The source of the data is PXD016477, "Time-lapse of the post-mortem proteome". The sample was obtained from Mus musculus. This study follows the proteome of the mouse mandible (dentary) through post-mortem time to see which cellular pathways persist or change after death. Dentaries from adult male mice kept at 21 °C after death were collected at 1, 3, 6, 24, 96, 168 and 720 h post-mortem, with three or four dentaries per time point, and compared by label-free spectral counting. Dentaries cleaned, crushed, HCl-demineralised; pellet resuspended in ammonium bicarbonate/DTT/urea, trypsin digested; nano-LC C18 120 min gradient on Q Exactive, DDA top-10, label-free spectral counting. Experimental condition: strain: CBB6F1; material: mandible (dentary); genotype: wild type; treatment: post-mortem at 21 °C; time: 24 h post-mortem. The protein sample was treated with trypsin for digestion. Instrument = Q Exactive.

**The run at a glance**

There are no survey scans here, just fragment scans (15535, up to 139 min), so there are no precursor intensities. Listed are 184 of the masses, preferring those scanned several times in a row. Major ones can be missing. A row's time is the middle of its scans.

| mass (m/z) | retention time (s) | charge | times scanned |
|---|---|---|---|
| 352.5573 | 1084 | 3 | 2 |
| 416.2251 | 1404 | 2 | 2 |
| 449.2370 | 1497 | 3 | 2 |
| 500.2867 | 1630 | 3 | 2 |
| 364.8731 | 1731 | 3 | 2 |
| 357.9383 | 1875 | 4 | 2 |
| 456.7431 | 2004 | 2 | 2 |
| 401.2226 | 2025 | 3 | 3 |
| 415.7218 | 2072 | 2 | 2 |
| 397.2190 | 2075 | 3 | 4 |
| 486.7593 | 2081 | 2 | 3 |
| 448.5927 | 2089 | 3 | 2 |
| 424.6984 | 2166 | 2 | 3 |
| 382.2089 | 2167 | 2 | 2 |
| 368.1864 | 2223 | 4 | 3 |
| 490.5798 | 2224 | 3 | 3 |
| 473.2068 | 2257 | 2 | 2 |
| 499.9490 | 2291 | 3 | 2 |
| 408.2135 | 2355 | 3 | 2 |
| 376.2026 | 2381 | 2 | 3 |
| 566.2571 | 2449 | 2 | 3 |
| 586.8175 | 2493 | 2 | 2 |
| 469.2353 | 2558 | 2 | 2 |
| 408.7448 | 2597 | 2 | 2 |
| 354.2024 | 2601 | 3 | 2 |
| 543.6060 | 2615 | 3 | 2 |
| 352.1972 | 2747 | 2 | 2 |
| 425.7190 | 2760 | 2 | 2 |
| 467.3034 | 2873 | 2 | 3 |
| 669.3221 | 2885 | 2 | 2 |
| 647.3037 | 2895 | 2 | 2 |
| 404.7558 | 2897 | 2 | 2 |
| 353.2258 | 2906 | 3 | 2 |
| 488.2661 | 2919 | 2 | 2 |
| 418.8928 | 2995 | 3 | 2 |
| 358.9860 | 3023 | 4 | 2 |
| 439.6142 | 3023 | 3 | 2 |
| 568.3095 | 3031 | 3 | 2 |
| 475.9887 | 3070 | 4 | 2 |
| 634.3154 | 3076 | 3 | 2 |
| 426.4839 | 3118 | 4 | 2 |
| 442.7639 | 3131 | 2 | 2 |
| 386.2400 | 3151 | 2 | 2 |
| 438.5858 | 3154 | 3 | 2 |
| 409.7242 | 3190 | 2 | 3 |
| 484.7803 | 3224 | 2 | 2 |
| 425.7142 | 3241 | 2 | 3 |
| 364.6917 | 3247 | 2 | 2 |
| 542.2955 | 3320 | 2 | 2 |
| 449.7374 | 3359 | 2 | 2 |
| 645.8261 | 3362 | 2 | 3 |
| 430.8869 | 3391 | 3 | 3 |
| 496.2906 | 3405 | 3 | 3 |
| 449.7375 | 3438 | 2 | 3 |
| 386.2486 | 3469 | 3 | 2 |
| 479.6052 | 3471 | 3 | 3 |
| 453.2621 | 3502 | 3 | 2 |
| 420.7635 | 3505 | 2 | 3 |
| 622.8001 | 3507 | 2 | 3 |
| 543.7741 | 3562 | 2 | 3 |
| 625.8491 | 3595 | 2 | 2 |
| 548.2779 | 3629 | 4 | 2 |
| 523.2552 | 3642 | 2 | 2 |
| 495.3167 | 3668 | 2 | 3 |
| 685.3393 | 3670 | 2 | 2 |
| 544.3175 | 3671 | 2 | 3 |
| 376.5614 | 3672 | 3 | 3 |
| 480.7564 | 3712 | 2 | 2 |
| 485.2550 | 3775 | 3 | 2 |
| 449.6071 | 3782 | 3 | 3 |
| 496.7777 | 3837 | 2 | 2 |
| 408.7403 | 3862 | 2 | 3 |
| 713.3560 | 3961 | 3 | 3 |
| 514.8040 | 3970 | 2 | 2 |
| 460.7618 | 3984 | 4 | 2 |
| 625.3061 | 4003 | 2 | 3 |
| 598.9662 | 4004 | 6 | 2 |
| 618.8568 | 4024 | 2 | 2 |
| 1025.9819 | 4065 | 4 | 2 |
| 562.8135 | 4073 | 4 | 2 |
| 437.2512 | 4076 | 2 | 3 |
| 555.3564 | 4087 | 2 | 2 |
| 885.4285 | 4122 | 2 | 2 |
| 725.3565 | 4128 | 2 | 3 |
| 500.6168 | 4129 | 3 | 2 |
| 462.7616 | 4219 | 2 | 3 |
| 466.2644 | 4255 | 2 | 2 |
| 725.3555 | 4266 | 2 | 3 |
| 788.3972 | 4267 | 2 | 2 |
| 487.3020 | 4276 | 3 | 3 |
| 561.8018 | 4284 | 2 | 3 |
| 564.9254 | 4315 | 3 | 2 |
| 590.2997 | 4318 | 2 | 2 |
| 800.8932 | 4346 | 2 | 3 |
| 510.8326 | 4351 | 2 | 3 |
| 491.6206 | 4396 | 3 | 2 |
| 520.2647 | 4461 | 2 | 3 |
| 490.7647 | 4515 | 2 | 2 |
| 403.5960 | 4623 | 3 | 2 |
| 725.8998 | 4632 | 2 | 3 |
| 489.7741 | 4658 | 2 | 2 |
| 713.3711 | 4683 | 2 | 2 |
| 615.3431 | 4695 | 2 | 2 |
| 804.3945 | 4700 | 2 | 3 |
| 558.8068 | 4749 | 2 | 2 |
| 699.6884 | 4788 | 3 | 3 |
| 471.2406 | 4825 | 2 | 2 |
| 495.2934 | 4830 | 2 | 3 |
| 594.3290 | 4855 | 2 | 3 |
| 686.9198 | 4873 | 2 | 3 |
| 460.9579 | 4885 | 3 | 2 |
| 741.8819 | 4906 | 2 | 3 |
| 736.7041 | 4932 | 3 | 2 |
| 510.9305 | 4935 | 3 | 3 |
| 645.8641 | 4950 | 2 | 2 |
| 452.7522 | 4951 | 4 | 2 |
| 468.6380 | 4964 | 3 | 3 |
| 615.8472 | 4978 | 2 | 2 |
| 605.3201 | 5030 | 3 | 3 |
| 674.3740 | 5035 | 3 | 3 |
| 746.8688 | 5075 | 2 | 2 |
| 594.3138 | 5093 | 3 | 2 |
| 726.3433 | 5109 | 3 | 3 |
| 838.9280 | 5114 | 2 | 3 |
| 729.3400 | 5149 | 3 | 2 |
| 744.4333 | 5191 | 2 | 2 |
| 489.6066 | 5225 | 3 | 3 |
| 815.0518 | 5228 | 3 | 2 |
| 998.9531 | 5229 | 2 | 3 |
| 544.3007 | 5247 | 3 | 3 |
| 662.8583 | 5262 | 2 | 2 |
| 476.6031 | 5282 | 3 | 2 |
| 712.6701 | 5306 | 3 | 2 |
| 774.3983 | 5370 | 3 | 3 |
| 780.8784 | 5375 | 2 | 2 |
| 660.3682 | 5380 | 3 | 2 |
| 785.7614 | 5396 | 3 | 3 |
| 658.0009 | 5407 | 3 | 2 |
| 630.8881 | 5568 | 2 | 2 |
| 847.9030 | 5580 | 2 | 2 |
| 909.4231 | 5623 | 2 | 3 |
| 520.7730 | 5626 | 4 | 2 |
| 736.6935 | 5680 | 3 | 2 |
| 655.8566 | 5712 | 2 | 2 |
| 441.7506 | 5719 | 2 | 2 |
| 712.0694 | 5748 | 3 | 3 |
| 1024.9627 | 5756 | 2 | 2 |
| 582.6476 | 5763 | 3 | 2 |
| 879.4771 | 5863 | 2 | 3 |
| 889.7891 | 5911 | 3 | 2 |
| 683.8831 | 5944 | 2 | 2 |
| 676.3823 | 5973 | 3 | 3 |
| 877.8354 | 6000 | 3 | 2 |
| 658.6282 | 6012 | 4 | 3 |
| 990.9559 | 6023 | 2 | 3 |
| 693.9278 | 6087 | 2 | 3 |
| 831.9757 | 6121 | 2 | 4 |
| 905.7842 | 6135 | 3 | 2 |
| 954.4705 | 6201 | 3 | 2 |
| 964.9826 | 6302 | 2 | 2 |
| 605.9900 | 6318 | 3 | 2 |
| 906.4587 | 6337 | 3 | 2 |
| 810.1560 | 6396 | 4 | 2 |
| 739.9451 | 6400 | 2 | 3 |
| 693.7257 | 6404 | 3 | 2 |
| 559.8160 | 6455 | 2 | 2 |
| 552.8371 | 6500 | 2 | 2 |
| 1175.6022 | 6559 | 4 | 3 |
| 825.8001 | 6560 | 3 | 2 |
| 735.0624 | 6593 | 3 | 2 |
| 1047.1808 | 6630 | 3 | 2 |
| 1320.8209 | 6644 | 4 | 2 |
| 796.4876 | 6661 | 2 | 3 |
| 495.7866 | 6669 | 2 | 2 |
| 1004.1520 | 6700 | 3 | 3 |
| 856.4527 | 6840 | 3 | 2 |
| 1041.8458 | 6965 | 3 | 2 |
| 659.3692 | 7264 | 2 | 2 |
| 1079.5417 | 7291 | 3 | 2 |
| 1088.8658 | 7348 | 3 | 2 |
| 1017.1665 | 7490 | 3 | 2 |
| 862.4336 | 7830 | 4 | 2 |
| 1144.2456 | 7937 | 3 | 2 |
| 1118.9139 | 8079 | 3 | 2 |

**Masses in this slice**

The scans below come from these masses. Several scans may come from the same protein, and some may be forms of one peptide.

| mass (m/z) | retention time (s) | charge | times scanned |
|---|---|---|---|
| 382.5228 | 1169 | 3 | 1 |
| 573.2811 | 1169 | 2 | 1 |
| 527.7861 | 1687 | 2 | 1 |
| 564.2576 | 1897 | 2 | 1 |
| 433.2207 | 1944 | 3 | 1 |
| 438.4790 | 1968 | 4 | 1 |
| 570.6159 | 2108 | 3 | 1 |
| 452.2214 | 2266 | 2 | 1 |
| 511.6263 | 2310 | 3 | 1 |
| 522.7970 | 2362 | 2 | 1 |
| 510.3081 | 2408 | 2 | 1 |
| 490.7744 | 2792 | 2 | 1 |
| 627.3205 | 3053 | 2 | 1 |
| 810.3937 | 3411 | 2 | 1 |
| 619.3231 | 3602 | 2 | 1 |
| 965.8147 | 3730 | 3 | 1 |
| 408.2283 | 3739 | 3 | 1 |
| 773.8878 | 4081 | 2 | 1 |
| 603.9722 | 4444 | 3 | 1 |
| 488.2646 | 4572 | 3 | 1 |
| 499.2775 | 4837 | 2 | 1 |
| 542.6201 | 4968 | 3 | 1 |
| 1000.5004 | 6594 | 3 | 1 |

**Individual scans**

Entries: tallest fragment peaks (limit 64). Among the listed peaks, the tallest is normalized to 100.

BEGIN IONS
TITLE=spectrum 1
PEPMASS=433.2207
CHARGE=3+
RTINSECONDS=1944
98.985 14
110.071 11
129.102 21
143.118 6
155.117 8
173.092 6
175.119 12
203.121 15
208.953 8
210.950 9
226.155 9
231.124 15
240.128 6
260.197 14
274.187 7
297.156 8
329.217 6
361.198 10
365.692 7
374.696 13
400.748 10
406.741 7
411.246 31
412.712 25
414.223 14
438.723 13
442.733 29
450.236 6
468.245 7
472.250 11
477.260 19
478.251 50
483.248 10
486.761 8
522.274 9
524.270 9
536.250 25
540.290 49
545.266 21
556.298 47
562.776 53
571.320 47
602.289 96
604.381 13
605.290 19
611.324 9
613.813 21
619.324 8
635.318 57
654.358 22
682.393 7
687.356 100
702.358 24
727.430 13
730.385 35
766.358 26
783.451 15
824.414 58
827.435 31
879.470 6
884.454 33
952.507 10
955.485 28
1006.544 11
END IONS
Peptide call: ADGVAGPKGPSGER (99%)
Source protein: Collagen alpha-1(I) chain (Col1a1, P11087)
Peak annotations:
  175.12 y1
  365.69 y7²⁺
  414.22 y8²⁺
  442.73 y9²⁺
  478.25 y10²⁺
  545.27 y5
  556.30 y12²⁺
  602.29 y6
  605.29 y13-NH3²⁺
  613.81 y13²⁺
  730.39 y7
  827.44 y8
  884.45 y9
  955.49 y10

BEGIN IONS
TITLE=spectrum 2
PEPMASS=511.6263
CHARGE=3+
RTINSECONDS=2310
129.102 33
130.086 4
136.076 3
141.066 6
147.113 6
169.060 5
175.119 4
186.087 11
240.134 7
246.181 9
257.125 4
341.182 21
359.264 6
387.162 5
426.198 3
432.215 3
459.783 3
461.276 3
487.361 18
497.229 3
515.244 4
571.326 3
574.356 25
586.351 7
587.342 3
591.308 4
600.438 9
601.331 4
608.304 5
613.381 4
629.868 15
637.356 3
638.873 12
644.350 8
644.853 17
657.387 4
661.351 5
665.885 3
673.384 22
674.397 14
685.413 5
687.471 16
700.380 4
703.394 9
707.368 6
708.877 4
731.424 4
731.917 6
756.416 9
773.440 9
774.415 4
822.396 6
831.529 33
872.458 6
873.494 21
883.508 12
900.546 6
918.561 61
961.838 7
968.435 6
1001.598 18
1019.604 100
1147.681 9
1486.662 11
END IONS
Peptide call: ANAEKTSGSSIKIVK (99%)
Source protein: ATP synthase F(1) complex subunit epsilon, mitochondrial (Atp5f1e, P56382)
Peak annotations:
  129.10 y1-H2O
  130.09 y1-NH3
  147.11 y1
  169.06 b2-NH3
  186.09 b2
  246.18 y2
  257.13 b3
  359.26 y3
  459.78 y9²⁺
  487.36 y4
  497.23 b5-NH3
  515.24 b11-NH3²⁺
  574.36 y11²⁺
  600.44 y5
  629.87 y12-H2O²⁺
  638.87 y12²⁺
  644.35 b13²⁺
  665.89 y13-NH3²⁺
  674.40 y13²⁺
  687.47 y6
  731.42 y14²⁺
  831.53 y8
  900.55 y9-H2O
  918.56 y9
  1001.60 y10-H2O
  1019.60 y10

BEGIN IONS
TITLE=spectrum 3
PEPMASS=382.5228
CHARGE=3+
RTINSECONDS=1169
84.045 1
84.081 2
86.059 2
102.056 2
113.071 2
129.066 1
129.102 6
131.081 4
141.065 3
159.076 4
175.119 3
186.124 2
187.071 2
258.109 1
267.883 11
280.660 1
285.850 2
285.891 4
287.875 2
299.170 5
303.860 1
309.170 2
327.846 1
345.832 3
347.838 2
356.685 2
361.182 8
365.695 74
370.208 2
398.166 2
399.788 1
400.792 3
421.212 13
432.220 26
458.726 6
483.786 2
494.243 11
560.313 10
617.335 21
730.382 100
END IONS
Peptide call: GTAGEP[Oxidation]GKAGER (90%)
Source protein: Collagen alpha-1(I) chain (Col1a1, P11087)
Peak annotations:
  84.05 imm. E-H2O
  84.08 imm. K-NH3
  102.06 imm. E
  129.07 internal AG
  131.08 a2
  141.07 b2-H2O
  159.08 b2
  175.12 y1
  186.12 internal GK
  187.07 internal GE
  258.11 internal AGE
  280.66 y5²⁺
  299.17 internal P[Oxidation]GK
  309.17 y6²⁺
  356.69 y7-H2O²⁺
  361.18 y3
  365.70 y7²⁺
  370.21 internal P[Oxidation]GKA
  398.17 b5-H2O
  421.21 y8-H2O²⁺
  432.22 y4
  458.73 y9²⁺
  494.24 y10²⁺
  560.31 y5
  617.34 y6
  730.38 y7

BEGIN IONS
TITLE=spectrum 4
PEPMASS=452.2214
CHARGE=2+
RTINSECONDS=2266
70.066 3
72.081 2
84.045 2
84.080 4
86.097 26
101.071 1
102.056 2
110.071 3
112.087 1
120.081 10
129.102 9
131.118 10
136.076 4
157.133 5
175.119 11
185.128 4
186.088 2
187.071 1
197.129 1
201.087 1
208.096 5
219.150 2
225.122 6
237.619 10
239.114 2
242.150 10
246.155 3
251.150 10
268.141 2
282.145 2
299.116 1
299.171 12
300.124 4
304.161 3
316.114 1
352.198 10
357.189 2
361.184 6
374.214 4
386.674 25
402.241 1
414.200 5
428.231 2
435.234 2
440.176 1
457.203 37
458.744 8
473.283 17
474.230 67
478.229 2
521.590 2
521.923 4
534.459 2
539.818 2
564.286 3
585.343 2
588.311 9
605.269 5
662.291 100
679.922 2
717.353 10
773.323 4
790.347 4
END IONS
Peptide call: LQGMP[Oxidation]GER (99%)
Source protein: Collagen alpha-1(I) chain (Col1a1, P11087) (or a close relative)
Peak annotations:
  70.07 imm. P
  84.05 imm. E-H2O
  86.10 imm. L/I
  101.07 imm. Q
  102.06 imm. E
  112.09 imm. R-NH3
  175.12 y1
  186.09 internal QG
  187.07 internal GE
  225.12 b2-NH3
  237.62 y4²⁺
  242.15 b2
  282.15 b3-NH3
  299.17 b3
  304.16 y2
  361.18 y3
  386.67 y7-H2O²⁺
  457.20 y4-NH3
  474.23 y4
  605.27 y5
  662.29 y6
  773.32 y7-NH3
  790.35 y7

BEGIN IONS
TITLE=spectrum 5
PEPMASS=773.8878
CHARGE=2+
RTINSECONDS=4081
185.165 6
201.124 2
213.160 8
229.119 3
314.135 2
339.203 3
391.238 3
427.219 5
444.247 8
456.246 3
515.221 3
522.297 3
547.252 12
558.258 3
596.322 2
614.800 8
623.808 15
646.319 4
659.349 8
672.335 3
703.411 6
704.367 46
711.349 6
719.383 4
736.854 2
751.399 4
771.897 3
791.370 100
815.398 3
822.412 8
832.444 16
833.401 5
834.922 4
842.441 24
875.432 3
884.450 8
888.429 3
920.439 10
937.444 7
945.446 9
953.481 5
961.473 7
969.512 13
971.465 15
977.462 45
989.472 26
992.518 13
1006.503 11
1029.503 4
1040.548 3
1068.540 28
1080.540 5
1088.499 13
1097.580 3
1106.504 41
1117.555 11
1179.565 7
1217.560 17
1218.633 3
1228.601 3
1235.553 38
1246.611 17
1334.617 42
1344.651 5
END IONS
Peptide call: IVVEEGSEPSELMK (99%)
Source protein: Scinderin (Scin, Q60604)
Peak annotations:
  185.17 a2
  213.16 b2
  314.14 internal SEP
  391.24 y3
  427.22 internal PSEL
  558.26 internal PSELM
  704.37 y6
  815.40 y7-H2O
  833.40 y7
  920.44 y8
  977.46 y9
  1088.50 y10-H2O
  1106.50 y10
  1235.55 y11
  1334.62 y12

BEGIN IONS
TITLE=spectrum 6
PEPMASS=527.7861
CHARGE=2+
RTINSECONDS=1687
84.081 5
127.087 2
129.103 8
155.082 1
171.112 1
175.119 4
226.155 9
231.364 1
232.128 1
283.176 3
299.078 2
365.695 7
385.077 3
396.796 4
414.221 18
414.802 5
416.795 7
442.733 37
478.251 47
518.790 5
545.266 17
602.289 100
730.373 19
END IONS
Compared with scan 1, the neutral mass is about 243.08 Da lighter. Recurring here: scan 1's y1, y5, y6, y7²⁺, y8²⁺, y9²⁺ and y10²⁺.
Peptide call: VAGPKGPSGER (99%)
Source protein: Collagen alpha-1(I) chain (Col1a1, P11087)
Peak annotations:
  84.08 imm. K-NH3
  127.09 internal GP-CO
  155.08 internal GP
  171.11 b2
  175.12 y1
  226.16 internal PK
  283.18 internal GPK
  365.70 y7²⁺
  414.22 y8²⁺
  442.73 y9²⁺
  478.25 y10²⁺
  545.27 y5
  602.29 y6

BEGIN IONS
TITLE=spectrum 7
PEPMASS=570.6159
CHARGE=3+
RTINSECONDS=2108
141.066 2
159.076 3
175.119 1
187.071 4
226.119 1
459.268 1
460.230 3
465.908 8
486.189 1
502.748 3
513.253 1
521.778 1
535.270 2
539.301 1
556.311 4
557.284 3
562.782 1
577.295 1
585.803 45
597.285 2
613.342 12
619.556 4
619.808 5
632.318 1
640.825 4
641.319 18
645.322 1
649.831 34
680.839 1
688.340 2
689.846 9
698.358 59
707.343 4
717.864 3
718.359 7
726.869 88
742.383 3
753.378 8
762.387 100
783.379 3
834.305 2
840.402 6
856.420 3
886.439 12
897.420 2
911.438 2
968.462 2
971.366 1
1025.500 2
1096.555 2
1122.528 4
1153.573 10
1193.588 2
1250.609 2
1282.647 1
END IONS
Peptide call: GEAGPQGARGSEGPQGVR (99%)
Source protein: Collagen alpha-1(I) chain (Col1a1, P11087)
Peak annotations:
  159.08 a2
  175.12 y1
  187.07 b2
  226.12 internal PQ
  459.27 y4
  521.78 y10²⁺
  577.30 y12-NH3²⁺
  585.80 y12²⁺
  613.34 y6
  640.83 y13-H2O²⁺
  641.32 y13-NH3²⁺
  649.83 y13²⁺
  689.85 y14-NH3²⁺
  698.36 y14²⁺
  717.86 y15-H2O²⁺
  718.36 y15-NH3²⁺
  726.87 y15²⁺
  742.38 y7
  753.38 y16-H2O²⁺
  762.39 y16²⁺
  886.44 y9
  968.46 b11
  1096.56 y11-NH3
  1153.57 y12-NH3

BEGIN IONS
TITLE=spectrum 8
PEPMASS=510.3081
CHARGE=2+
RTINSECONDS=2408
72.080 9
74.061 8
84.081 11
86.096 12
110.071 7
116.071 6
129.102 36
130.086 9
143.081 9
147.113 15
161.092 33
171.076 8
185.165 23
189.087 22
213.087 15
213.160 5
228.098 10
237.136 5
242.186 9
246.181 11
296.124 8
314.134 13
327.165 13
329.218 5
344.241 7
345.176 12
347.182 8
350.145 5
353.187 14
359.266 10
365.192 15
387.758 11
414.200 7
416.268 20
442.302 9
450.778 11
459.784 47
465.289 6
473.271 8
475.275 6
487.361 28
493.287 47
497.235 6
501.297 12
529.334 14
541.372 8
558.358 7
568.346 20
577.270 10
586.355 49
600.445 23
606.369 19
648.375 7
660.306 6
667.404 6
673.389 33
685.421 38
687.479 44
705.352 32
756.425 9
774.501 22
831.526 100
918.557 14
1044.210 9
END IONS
Compared with scan 2, this peptide measures about 513.26 Da lighter. Shared peaks include scan 2's y2, y3, y4, y5, y6, y8, y9 and y9²⁺.
Peptide call: TSGSSIKIVK (99%)
Source protein: ATP synthase F(1) complex subunit epsilon, mitochondrial (Atp5f1e, P56382)
Peak annotations:
  72.08 imm. V
  74.06 a1
  84.08 imm. K-NH3
  86.10 imm. L/I
  129.10 y1-H2O
  130.09 y1-NH3
  147.11 y1
  161.09 a2
  171.08 b2-H2O
  185.17 internal IV-CO
  189.09 b2
  213.16 internal IV
  228.10 b3-H2O
  242.19 internal IK
  246.18 y2
  329.22 internal SIK
  344.24 y6²⁺
  345.18 internal GSSI
  359.27 y3
  387.76 y7²⁺
  416.27 y8²⁺
  442.30 internal SIKI
  450.78 y9-H2O²⁺
  459.78 y9²⁺
  487.36 y4
  600.45 y5
  687.48 y6
  756.43 b8-H2O
  774.50 y7
  831.53 y8
  918.56 y9

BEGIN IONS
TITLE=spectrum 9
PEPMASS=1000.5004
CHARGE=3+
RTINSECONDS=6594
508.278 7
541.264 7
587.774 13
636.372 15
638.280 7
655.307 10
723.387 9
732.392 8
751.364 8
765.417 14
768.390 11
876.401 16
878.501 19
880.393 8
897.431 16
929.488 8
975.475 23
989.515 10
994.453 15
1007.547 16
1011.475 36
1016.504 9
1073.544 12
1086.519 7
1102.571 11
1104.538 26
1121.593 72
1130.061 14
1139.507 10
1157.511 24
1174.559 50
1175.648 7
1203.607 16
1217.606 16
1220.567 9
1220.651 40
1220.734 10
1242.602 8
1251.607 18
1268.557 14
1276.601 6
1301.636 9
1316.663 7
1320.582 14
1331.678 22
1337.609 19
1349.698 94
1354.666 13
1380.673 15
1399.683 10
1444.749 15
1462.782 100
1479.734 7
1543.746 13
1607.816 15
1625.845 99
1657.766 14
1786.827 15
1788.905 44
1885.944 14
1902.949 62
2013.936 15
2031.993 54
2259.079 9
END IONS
Peptide call: SIPTVNENLENYYLEVNELEKFDVK (99%)
Source protein: Lumican (Lum, P51885)
Peak annotations:
  508.28 y4
  541.26 internal PTVNE
  636.37 y5
  655.31 internal PTVNEN
  723.39 y12-NH3²⁺
  765.42 y6
  878.50 y7
  1007.55 y8
  1016.50 y16²⁺
  1121.59 y9
  1130.06 y18²⁺
  1220.65 y10
  1242.60 y20-H2O²⁺
  1251.61 y20²⁺
  1331.68 y11-H2O
  1349.70 y11
  1462.78 y12
  1625.85 y13
  1788.91 y14
  1885.94 y15-NH3
  1902.95 y15
  2031.99 y16

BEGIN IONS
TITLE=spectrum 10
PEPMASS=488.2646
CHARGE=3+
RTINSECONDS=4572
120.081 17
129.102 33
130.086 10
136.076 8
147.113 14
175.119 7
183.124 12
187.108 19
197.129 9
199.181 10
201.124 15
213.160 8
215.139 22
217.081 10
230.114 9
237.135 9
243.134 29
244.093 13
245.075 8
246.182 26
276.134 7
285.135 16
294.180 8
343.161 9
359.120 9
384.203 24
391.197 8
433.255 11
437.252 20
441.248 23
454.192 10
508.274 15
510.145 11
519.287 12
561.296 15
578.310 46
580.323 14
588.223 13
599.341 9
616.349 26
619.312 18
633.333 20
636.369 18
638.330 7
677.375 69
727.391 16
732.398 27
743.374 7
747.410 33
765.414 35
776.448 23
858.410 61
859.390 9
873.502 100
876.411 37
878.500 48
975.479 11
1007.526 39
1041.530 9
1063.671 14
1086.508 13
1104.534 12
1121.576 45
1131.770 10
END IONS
Relative to scan 9, this peptide measures about 1536.71 Da lighter. The peaks in common include scan 9's y4, y5, y6, y7, y8 and y9.
Peptide call: LEVNELEKFDVK (99%)
Source protein: Lumican (Lum, P51885)
Peak annotations:
  120.08 imm. F
  129.10 y1-H2O
  130.09 y1-NH3
  147.11 y1
  215.14 a2
  243.13 b2
  246.18 y2
  343.16 internal EVN
  391.20 internal KFD
  508.27 y4
  561.30 y9²⁺
  636.37 y5
  747.41 y6-H2O
  765.41 y6
  878.50 y7
  1007.53 y8
  1121.58 y9

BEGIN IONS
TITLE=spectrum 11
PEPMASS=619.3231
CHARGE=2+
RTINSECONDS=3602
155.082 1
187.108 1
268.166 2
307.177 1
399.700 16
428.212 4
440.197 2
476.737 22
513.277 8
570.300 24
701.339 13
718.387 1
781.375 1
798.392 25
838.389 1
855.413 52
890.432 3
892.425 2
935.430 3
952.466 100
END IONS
Peptide call: VSVPGPMGPSGPR (99%)
Source protein: Collagen alpha-1(I) chain (Col1a1, P11087)
Peak annotations:
  155.08 internal PG
  187.11 b2
  268.17 b3-H2O
  399.70 y8²⁺
  428.21 y9²⁺
  440.20 internal PGPMG
  476.74 y10²⁺
  513.28 y5
  570.30 y6
  701.34 y7
  798.39 y8
  838.39 y9-NH3
  855.41 y9
  952.47 y10

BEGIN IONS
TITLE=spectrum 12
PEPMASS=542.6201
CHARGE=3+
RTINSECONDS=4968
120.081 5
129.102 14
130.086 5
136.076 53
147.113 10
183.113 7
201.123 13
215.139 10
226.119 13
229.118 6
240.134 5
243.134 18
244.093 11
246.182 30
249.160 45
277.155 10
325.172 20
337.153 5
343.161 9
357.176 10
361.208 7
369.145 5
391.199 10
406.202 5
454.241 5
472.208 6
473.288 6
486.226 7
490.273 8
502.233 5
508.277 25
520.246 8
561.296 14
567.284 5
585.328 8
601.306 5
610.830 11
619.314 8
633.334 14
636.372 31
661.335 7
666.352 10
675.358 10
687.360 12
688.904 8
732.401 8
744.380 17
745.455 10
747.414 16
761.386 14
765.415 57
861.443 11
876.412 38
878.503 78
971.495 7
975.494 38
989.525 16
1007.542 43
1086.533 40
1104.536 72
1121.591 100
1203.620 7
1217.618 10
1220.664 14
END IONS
Against scan 10, the neutral mass is about 163.07 Da heavier. The peaks in common include scan 10's y2, y4, y5, y6, y7, y8, y9 and y9²⁺. Moved by the same mass: that scan's b2 to 406.20 (b3 here).
Peptide call: YLEVNELEKFDVK (99%)
Source protein: Lumican (Lum, P51885)
Peak annotations:
  120.08 imm. F
  129.10 y1-H2O
  130.09 y1-NH3
  136.08 imm. Y
  147.11 y1
  201.12 internal EV-CO
  215.14 internal LE-CO
  229.12 internal EV
  243.13 internal LE
  244.09 internal NE
  246.18 y2
  249.16 a2
  277.16 b2
  343.16 internal EVN
  357.18 internal NEL
  361.21 y3
  391.20 internal KFD
  406.20 b3
  472.21 internal EVNE
  490.27 y4-H2O
  508.28 y4
  561.30 y9²⁺
  601.31 b5-H2O
  610.83 y10²⁺
  619.31 b5
  633.33 b10²⁺
  636.37 y5
  666.35 y11-H2O²⁺
  675.36 y11²⁺
  747.41 y6-H2O
  765.42 y6
  861.44 b7
  878.50 y7
  989.53 y8-H2O
  1007.54 y8
  1121.59 y9
  1203.62 y10-NH3
  1220.66 y10

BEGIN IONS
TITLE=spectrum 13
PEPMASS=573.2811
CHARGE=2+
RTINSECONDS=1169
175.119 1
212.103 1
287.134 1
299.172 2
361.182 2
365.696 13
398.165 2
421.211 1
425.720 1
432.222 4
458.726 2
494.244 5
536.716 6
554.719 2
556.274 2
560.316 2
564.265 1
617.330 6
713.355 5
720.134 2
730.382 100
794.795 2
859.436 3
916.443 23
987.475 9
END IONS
The same neutral mass as scan 3, in a different charge state and at about the same time. Recurring here: that scan's y3, y4, y5, y6, y7, y7²⁺, y9²⁺ and y10²⁺.
Peptide call: GTAGEP[Oxidation]GKAGER (90%)
Source protein: Collagen alpha-1(I) chain (Col1a1, P11087)
Peak annotations:
  175.12 y1
  212.10 b3-H2O
  287.13 b4
  299.17 internal P[Oxidation]GK
  361.18 y3
  365.70 y7²⁺
  398.17 b5-H2O
  421.21 y8-H2O²⁺
  432.22 y4
  458.73 y9²⁺
  494.24 y10²⁺
  556.27 internal P[Oxidation]GKAGE
  560.32 y5
  617.33 y6
  713.36 y7-NH3
  730.38 y7
  916.44 y9
  987.48 y10

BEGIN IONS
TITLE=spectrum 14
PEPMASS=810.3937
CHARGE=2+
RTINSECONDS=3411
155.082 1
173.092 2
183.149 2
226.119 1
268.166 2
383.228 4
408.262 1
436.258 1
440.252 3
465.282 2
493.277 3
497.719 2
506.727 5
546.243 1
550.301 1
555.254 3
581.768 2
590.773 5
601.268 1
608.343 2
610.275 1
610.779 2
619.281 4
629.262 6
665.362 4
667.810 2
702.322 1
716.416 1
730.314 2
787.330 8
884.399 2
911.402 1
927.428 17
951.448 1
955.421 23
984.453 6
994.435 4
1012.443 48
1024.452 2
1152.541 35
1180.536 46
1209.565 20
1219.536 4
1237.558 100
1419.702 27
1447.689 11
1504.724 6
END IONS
Peptide call: NGDRGETGPAGPAGPIGP (99%)
Source protein: Collagen alpha-1(I) chain (Col1a1, P11087)
Peak annotations:
  155.08 y2-H2O
  173.09 y2
  226.12 internal GPA
  268.17 y3-H2O
  383.23 y4
  436.26 internal PAGPI
  440.25 y5
  493.28 internal PAGPIG
  497.72 b11-H2O²⁺
  506.73 b11²⁺
  546.24 b12-H2O²⁺
  555.25 b12²⁺
  581.77 b13-H2O²⁺
  590.77 b13²⁺
  601.27 a6
  608.34 y7
  610.28 b14-H2O²⁺
  610.78 b14-NH3²⁺
  619.28 b14²⁺
  629.26 b6
  665.36 y8
  667.81 b15²⁺
  702.32 a7
  730.31 b7
  787.33 b8
  884.40 b9
  927.43 a10
  955.42 b10
  984.45 a11
  994.44 b11-H2O
  1012.44 b11
  1152.54 a13
  1180.54 b13
  1209.57 a14
  1219.54 b14-H2O
  1237.56 b14
  1419.70 a16
  1447.69 b16
  1504.72 b17

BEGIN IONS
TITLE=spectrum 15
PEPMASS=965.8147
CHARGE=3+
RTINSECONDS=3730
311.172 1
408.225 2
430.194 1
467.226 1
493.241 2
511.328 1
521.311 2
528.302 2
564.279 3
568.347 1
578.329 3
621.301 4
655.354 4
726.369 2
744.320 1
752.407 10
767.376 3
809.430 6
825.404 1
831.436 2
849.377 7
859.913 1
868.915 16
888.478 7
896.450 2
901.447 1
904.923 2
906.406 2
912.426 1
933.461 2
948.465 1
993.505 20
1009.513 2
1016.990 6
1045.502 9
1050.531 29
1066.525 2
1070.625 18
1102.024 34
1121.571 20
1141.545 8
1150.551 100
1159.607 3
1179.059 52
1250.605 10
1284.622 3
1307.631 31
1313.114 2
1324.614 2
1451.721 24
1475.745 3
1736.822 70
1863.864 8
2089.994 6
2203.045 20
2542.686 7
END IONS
Peptide call: no peptide assigned

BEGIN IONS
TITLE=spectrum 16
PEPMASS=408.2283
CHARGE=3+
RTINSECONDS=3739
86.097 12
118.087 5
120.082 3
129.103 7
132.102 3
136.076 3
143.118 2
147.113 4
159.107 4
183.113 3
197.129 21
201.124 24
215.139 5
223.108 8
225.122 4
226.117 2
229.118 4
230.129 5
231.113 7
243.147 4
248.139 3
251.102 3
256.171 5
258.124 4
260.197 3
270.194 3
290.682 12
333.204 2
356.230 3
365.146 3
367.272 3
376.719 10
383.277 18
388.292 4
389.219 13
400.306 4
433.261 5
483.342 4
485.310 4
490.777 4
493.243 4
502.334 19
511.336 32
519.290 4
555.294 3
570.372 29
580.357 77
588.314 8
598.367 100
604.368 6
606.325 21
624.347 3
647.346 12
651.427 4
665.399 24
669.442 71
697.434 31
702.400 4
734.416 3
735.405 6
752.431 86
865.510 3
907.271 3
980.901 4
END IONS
Peptide call: ELDLSYNKLK (99%)
Source protein: Lumican (Lum, P51885)
Peak annotations:
  86.10 imm. L/I
  129.10 y1-H2O
  136.08 imm. Y
  147.11 y1
  215.14 a2
  225.12 b2-H2O
  260.20 y2
  333.20 y5²⁺
  356.23 internal NKL
  365.15 internal SYN
  376.72 y6²⁺
  388.29 y3
  433.26 y7²⁺
  485.31 y4-NH3
  490.78 y8²⁺
  493.24 internal SYNK
  502.33 y4
  519.29 internal YNKL
  665.40 y5
  734.42 y6-H2O
  735.41 y6-NH3
  752.43 y6
  865.51 y7

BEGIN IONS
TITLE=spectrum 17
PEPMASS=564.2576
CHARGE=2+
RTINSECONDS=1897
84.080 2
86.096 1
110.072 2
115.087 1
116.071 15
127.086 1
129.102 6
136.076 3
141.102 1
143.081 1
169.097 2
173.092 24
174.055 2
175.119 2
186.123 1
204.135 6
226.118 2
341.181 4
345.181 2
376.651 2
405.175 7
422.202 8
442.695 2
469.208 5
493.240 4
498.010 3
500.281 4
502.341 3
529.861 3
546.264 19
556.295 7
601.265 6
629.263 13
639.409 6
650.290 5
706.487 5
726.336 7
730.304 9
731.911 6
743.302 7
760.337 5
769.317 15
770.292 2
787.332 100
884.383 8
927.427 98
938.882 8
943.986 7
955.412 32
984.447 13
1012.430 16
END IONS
Compared with scan 14, this peptide measures about 492.27 Da lighter. Recurring here: that scan's b6, b7, b8, b9, b10, b11 and y2. Moved by the same mass: that scan's y7 to 116.07 (y1 here).
Peptide call: NGDRGETGPAGP (99%)
Source protein: Collagen alpha-1(I) chain (Col1a1, P11087)
Peak annotations:
  116.07 y1
  141.10 internal PA-CO
  169.10 internal PA
  173.09 y2
  226.12 y3-H2O
  341.18 y4
  442.70 b9²⁺
  469.21 b10-H2O²⁺
  601.27 a6
  629.26 b6
  730.30 b7
  769.32 b8-H2O
  787.33 b8
  884.38 b9
  927.43 a10
  955.41 b10
  984.45 a11
  1012.43 b11

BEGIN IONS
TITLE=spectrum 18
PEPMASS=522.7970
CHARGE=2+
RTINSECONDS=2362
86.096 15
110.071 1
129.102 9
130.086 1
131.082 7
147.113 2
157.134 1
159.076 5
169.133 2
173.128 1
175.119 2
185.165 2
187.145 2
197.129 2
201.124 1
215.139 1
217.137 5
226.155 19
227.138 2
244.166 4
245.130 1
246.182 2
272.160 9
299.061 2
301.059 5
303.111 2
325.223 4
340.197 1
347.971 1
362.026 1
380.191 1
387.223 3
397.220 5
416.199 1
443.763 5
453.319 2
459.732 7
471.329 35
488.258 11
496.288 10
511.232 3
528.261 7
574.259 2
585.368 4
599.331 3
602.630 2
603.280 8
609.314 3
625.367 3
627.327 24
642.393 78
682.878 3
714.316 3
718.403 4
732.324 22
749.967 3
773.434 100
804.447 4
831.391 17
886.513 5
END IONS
Peptide call: none found

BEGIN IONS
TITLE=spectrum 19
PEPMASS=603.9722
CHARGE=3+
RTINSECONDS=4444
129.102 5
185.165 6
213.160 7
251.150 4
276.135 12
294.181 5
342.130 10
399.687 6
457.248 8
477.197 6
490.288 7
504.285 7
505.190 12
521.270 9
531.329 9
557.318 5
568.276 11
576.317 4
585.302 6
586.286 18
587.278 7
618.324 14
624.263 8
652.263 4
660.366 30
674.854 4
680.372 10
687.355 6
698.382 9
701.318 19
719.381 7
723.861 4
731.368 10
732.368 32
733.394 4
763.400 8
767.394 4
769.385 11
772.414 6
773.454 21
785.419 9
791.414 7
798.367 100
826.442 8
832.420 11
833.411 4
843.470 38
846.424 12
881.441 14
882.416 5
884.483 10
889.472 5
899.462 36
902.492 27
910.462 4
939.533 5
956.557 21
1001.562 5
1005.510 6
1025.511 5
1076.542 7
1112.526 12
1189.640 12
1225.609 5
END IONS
Peptide call: LDNNKISNIPDEYFK (99%)
Source protein: Lumican (Lum, P51885)
Peak annotations:
  129.10 y1-H2O
  294.18 y2
  342.13 internal PDE
  399.69 y6²⁺
  457.25 y3
  568.28 b5-NH3
  585.30 b5
  586.29 y4
  652.26 internal PDEYF
  680.37 b6-H2O
  698.38 b6
  701.32 y5
  767.39 b7-H2O
  785.42 b7
  791.41 y13²⁺
  798.37 y6
  881.44 b8-H2O
  899.46 b8
  1025.51 y8
  1112.53 y9
  1225.61 y10

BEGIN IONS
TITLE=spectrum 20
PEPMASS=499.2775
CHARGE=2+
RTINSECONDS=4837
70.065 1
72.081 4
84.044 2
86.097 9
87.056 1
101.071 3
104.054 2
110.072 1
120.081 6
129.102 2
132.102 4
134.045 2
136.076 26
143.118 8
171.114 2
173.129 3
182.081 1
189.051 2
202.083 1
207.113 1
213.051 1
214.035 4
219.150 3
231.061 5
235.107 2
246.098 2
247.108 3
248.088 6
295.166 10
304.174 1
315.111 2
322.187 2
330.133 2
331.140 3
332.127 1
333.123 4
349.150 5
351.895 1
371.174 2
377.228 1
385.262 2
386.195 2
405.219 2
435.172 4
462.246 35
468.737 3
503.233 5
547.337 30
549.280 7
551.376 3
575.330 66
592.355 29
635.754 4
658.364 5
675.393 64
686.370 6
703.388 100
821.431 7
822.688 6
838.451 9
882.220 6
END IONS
Peptide call: RFTGLQYL (98%)
Source protein: Lumican (Lum, P51885)
Peak annotations:
  84.04 imm. Q-NH3
  86.10 imm. L/I
  101.07 imm. Q
  120.08 imm. F
  132.10 y1
  136.08 imm. Y
  143.12 internal GL-CO
  171.11 internal GL
  295.17 y2
  304.17 b2
  377.23 a3
  405.22 b3
  462.25 b4
  547.34 a5
  575.33 b5
  675.39 a6
  686.37 b6-NH3
  703.39 b6

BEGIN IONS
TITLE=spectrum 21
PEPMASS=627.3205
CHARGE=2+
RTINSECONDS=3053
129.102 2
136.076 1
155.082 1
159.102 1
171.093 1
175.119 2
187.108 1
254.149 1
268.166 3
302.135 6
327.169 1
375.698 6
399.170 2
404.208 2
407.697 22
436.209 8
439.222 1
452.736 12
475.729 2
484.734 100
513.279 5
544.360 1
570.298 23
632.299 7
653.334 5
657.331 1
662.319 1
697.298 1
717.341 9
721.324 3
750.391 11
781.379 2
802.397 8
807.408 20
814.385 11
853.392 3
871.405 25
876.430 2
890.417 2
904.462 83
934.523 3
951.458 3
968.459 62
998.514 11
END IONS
Compared with scan 11, this peptide measures about 15.99 Da heavier. Shared peaks include scan 11's b2, y5 and y6. Moved by the same mass, divided by the ion's charge: scan 11's y7 to 717.34, y8 to 814.39, y8²⁺ to 407.70, y9 to 871.41, y9²⁺ to 436.21.
Peptide call: VSVPGPM[Oxidation]GPSGPR (98%)
Source protein: Collagen alpha-1(I) chain (Col1a1, P11087)
Peak annotations:
  155.08 internal PG
  175.12 y1
  187.11 b2
  254.15 internal VPG
  268.17 b3-H2O
  375.70 y8-CH4SO²⁺
  399.17 internal PGPM[Oxidation]
  404.21 y9-CH4SO²⁺
  407.70 y8²⁺
  436.21 y9²⁺
  452.74 y10-CH4SO²⁺
  475.73 y10-H2O²⁺
  484.73 y10²⁺
  513.28 y5
  570.30 y6
  653.33 y7-CH4SO
  717.34 y7
  750.39 y8-CH4SO
  807.41 y9-CH4SO
  814.39 y8
  853.39 y9-H2O
  871.41 y9
  904.46 y10-CH4SO
  968.46 y10

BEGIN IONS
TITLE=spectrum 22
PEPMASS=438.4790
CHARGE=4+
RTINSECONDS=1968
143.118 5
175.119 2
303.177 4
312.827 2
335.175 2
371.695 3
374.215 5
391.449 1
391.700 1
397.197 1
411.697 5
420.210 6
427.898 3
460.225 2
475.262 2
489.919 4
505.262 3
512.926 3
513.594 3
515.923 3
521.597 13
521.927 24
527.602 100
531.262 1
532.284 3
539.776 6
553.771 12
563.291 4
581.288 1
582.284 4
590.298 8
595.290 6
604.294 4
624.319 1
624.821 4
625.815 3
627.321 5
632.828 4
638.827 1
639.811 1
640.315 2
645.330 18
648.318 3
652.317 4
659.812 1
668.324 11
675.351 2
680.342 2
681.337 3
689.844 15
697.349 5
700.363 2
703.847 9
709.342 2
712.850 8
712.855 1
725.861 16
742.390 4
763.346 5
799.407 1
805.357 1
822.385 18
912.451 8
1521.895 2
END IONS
Peptide call: GLP[Oxidation]GERGRP[Oxidation]GPP[Oxidation]GTAGAR (80%); another sequence or form (20%)
Source protein: Collagen alpha-1(I) chain (Col1a1, P11087), if the peptide is right
Peak annotations:
  143.12 a2
  175.12 y1
  303.18 y3
  371.70 y8²⁺
  374.22 y4
  427.90 y13³⁺
  475.26 y5
  489.92 y15³⁺
  505.26 b10²⁺
  527.60 y16³⁺
  532.28 y6
  563.29 y12²⁺
  627.32 y7-H2O
  632.83 y13-NH3²⁺
  638.83 b13²⁺
  645.33 y7
  680.34 b14-H2O²⁺
  697.35 y14-NH3²⁺
  725.86 y15-NH3²⁺
  742.39 y8
  799.41 y9
  912.45 y10

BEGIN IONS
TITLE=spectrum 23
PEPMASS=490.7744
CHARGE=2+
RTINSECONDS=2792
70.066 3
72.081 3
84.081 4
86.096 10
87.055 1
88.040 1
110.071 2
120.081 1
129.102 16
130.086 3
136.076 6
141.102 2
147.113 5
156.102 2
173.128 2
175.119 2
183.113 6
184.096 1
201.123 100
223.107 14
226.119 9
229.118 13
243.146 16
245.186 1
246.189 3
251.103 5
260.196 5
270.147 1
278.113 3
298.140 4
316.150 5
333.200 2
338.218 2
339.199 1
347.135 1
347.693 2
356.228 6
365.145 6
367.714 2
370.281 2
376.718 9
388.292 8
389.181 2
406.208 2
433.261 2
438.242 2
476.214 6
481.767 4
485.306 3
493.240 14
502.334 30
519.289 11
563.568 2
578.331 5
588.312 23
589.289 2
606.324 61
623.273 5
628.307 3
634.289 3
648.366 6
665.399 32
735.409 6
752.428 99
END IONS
Against scan 16, the neutral mass is about 242.13 Da lighter. Shared peaks include that scan's y2, y3, y4, y5, y5²⁺, y6, y6²⁺ and y7²⁺.
Peptide call: DLSYNKLK (99%)
Source protein: Lumican (Lum, P51885)
Peak annotations:
  84.08 imm. K-NH3
  86.10 imm. L/I
  87.06 imm. N
  88.04 a1
  129.10 y1-H2O
  130.09 y1-NH3
  136.08 imm. Y
  147.11 y1
  201.12 a2
  223.11 internal SY-CO
  229.12 b2
  243.15 internal NK
  251.10 internal SY
  260.20 y2
  278.11 internal YN
  298.14 b3-H2O
  316.15 b3
  333.20 y5²⁺
  347.14 internal SYN-H2O
  356.23 internal NKL
  365.15 internal SYN
  367.71 y6-H2O²⁺
  370.28 y3-H2O
  376.72 y6²⁺
  388.29 y3
  406.21 internal YNK
  433.26 y7²⁺
  481.77 p-H2O²⁺
  485.31 y4-NH3
  493.24 internal SYNK
  502.33 y4
  519.29 internal YNKL
  648.37 y5-NH3
  665.40 y5
  735.41 y6-NH3
  752.43 y6

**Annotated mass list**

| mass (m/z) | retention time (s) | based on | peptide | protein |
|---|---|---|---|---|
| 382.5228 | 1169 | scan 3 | GTAGEP[Oxidation]GKAGER | Col1a1 |
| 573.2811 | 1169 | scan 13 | GTAGEP[Oxidation]GKAGER | Col1a1 |
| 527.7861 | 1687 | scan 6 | VAGPKGPSGER | Col1a1 |
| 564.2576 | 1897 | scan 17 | NGDRGETGPAGP | Col1a1 |
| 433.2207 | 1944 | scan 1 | ADGVAGPKGPSGER | Col1a1 |
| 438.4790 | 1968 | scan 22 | GLP[Oxidation]GERGRP[Oxidation]GPP[Oxidation]GTAGAR (uncertain) | Col1a1, if the peptide is right |
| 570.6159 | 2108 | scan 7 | GEAGPQGARGSEGPQGVR | Col1a1 |
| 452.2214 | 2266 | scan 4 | LQGMP[Oxidation]GER | Col1a1 (or a close relative) |
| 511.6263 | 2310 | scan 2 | ANAEKTSGSSIKIVK | Atp5f1e |
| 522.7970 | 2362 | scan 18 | unlabelled | - |
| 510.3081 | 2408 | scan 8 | TSGSSIKIVK | Atp5f1e |
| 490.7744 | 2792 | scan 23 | DLSYNKLK | Lum |
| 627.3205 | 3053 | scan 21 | VSVPGPM[Oxidation]GPSGPR | Col1a1 |
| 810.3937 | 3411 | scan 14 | NGDRGETGPAGPAGPIGP | Col1a1 |
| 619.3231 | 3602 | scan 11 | VSVPGPMGPSGPR | Col1a1 |
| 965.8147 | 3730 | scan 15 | unlabelled | - |
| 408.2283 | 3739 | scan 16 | ELDLSYNKLK | Lum |
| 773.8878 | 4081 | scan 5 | IVVEEGSEPSELMK | Scin |
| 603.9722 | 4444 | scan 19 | LDNNKISNIPDEYFK | Lum |
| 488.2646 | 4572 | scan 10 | LEVNELEKFDVK | Lum |
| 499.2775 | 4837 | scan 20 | RFTGLQYL | Lum |
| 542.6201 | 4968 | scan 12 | YLEVNELEKFDVK | Lum |
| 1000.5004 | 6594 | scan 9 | SIPTVNENLENYYLEVNELEKFDVK | Lum |

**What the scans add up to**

- Scans 1, 3, 4, 6, 7, 11, 13, 14, 17 and 21: 8 peptides of Collagen alpha-1(I) chain (Col1a1, P11087). These scans cover residues 164-176, 342-359, 487-500, 576-587, 715-722 and 1052-1069 of its 1453 residues. 1 of the peptides could also come from a close relative. Scan 22 may belong here too.
- Scans 2 and 8: 2 peptides of ATP synthase F(1) complex subunit epsilon, mitochondrial (Atp5f1e, P56382). These scans cover residues 33-47 of its 52 residues.
- Scans 9, 10, 12, 16, 19, 20 and 23: 7 peptides of Lumican (Lum, P51885). These scans cover residues 212-234 and 258-292 of its 338 residues.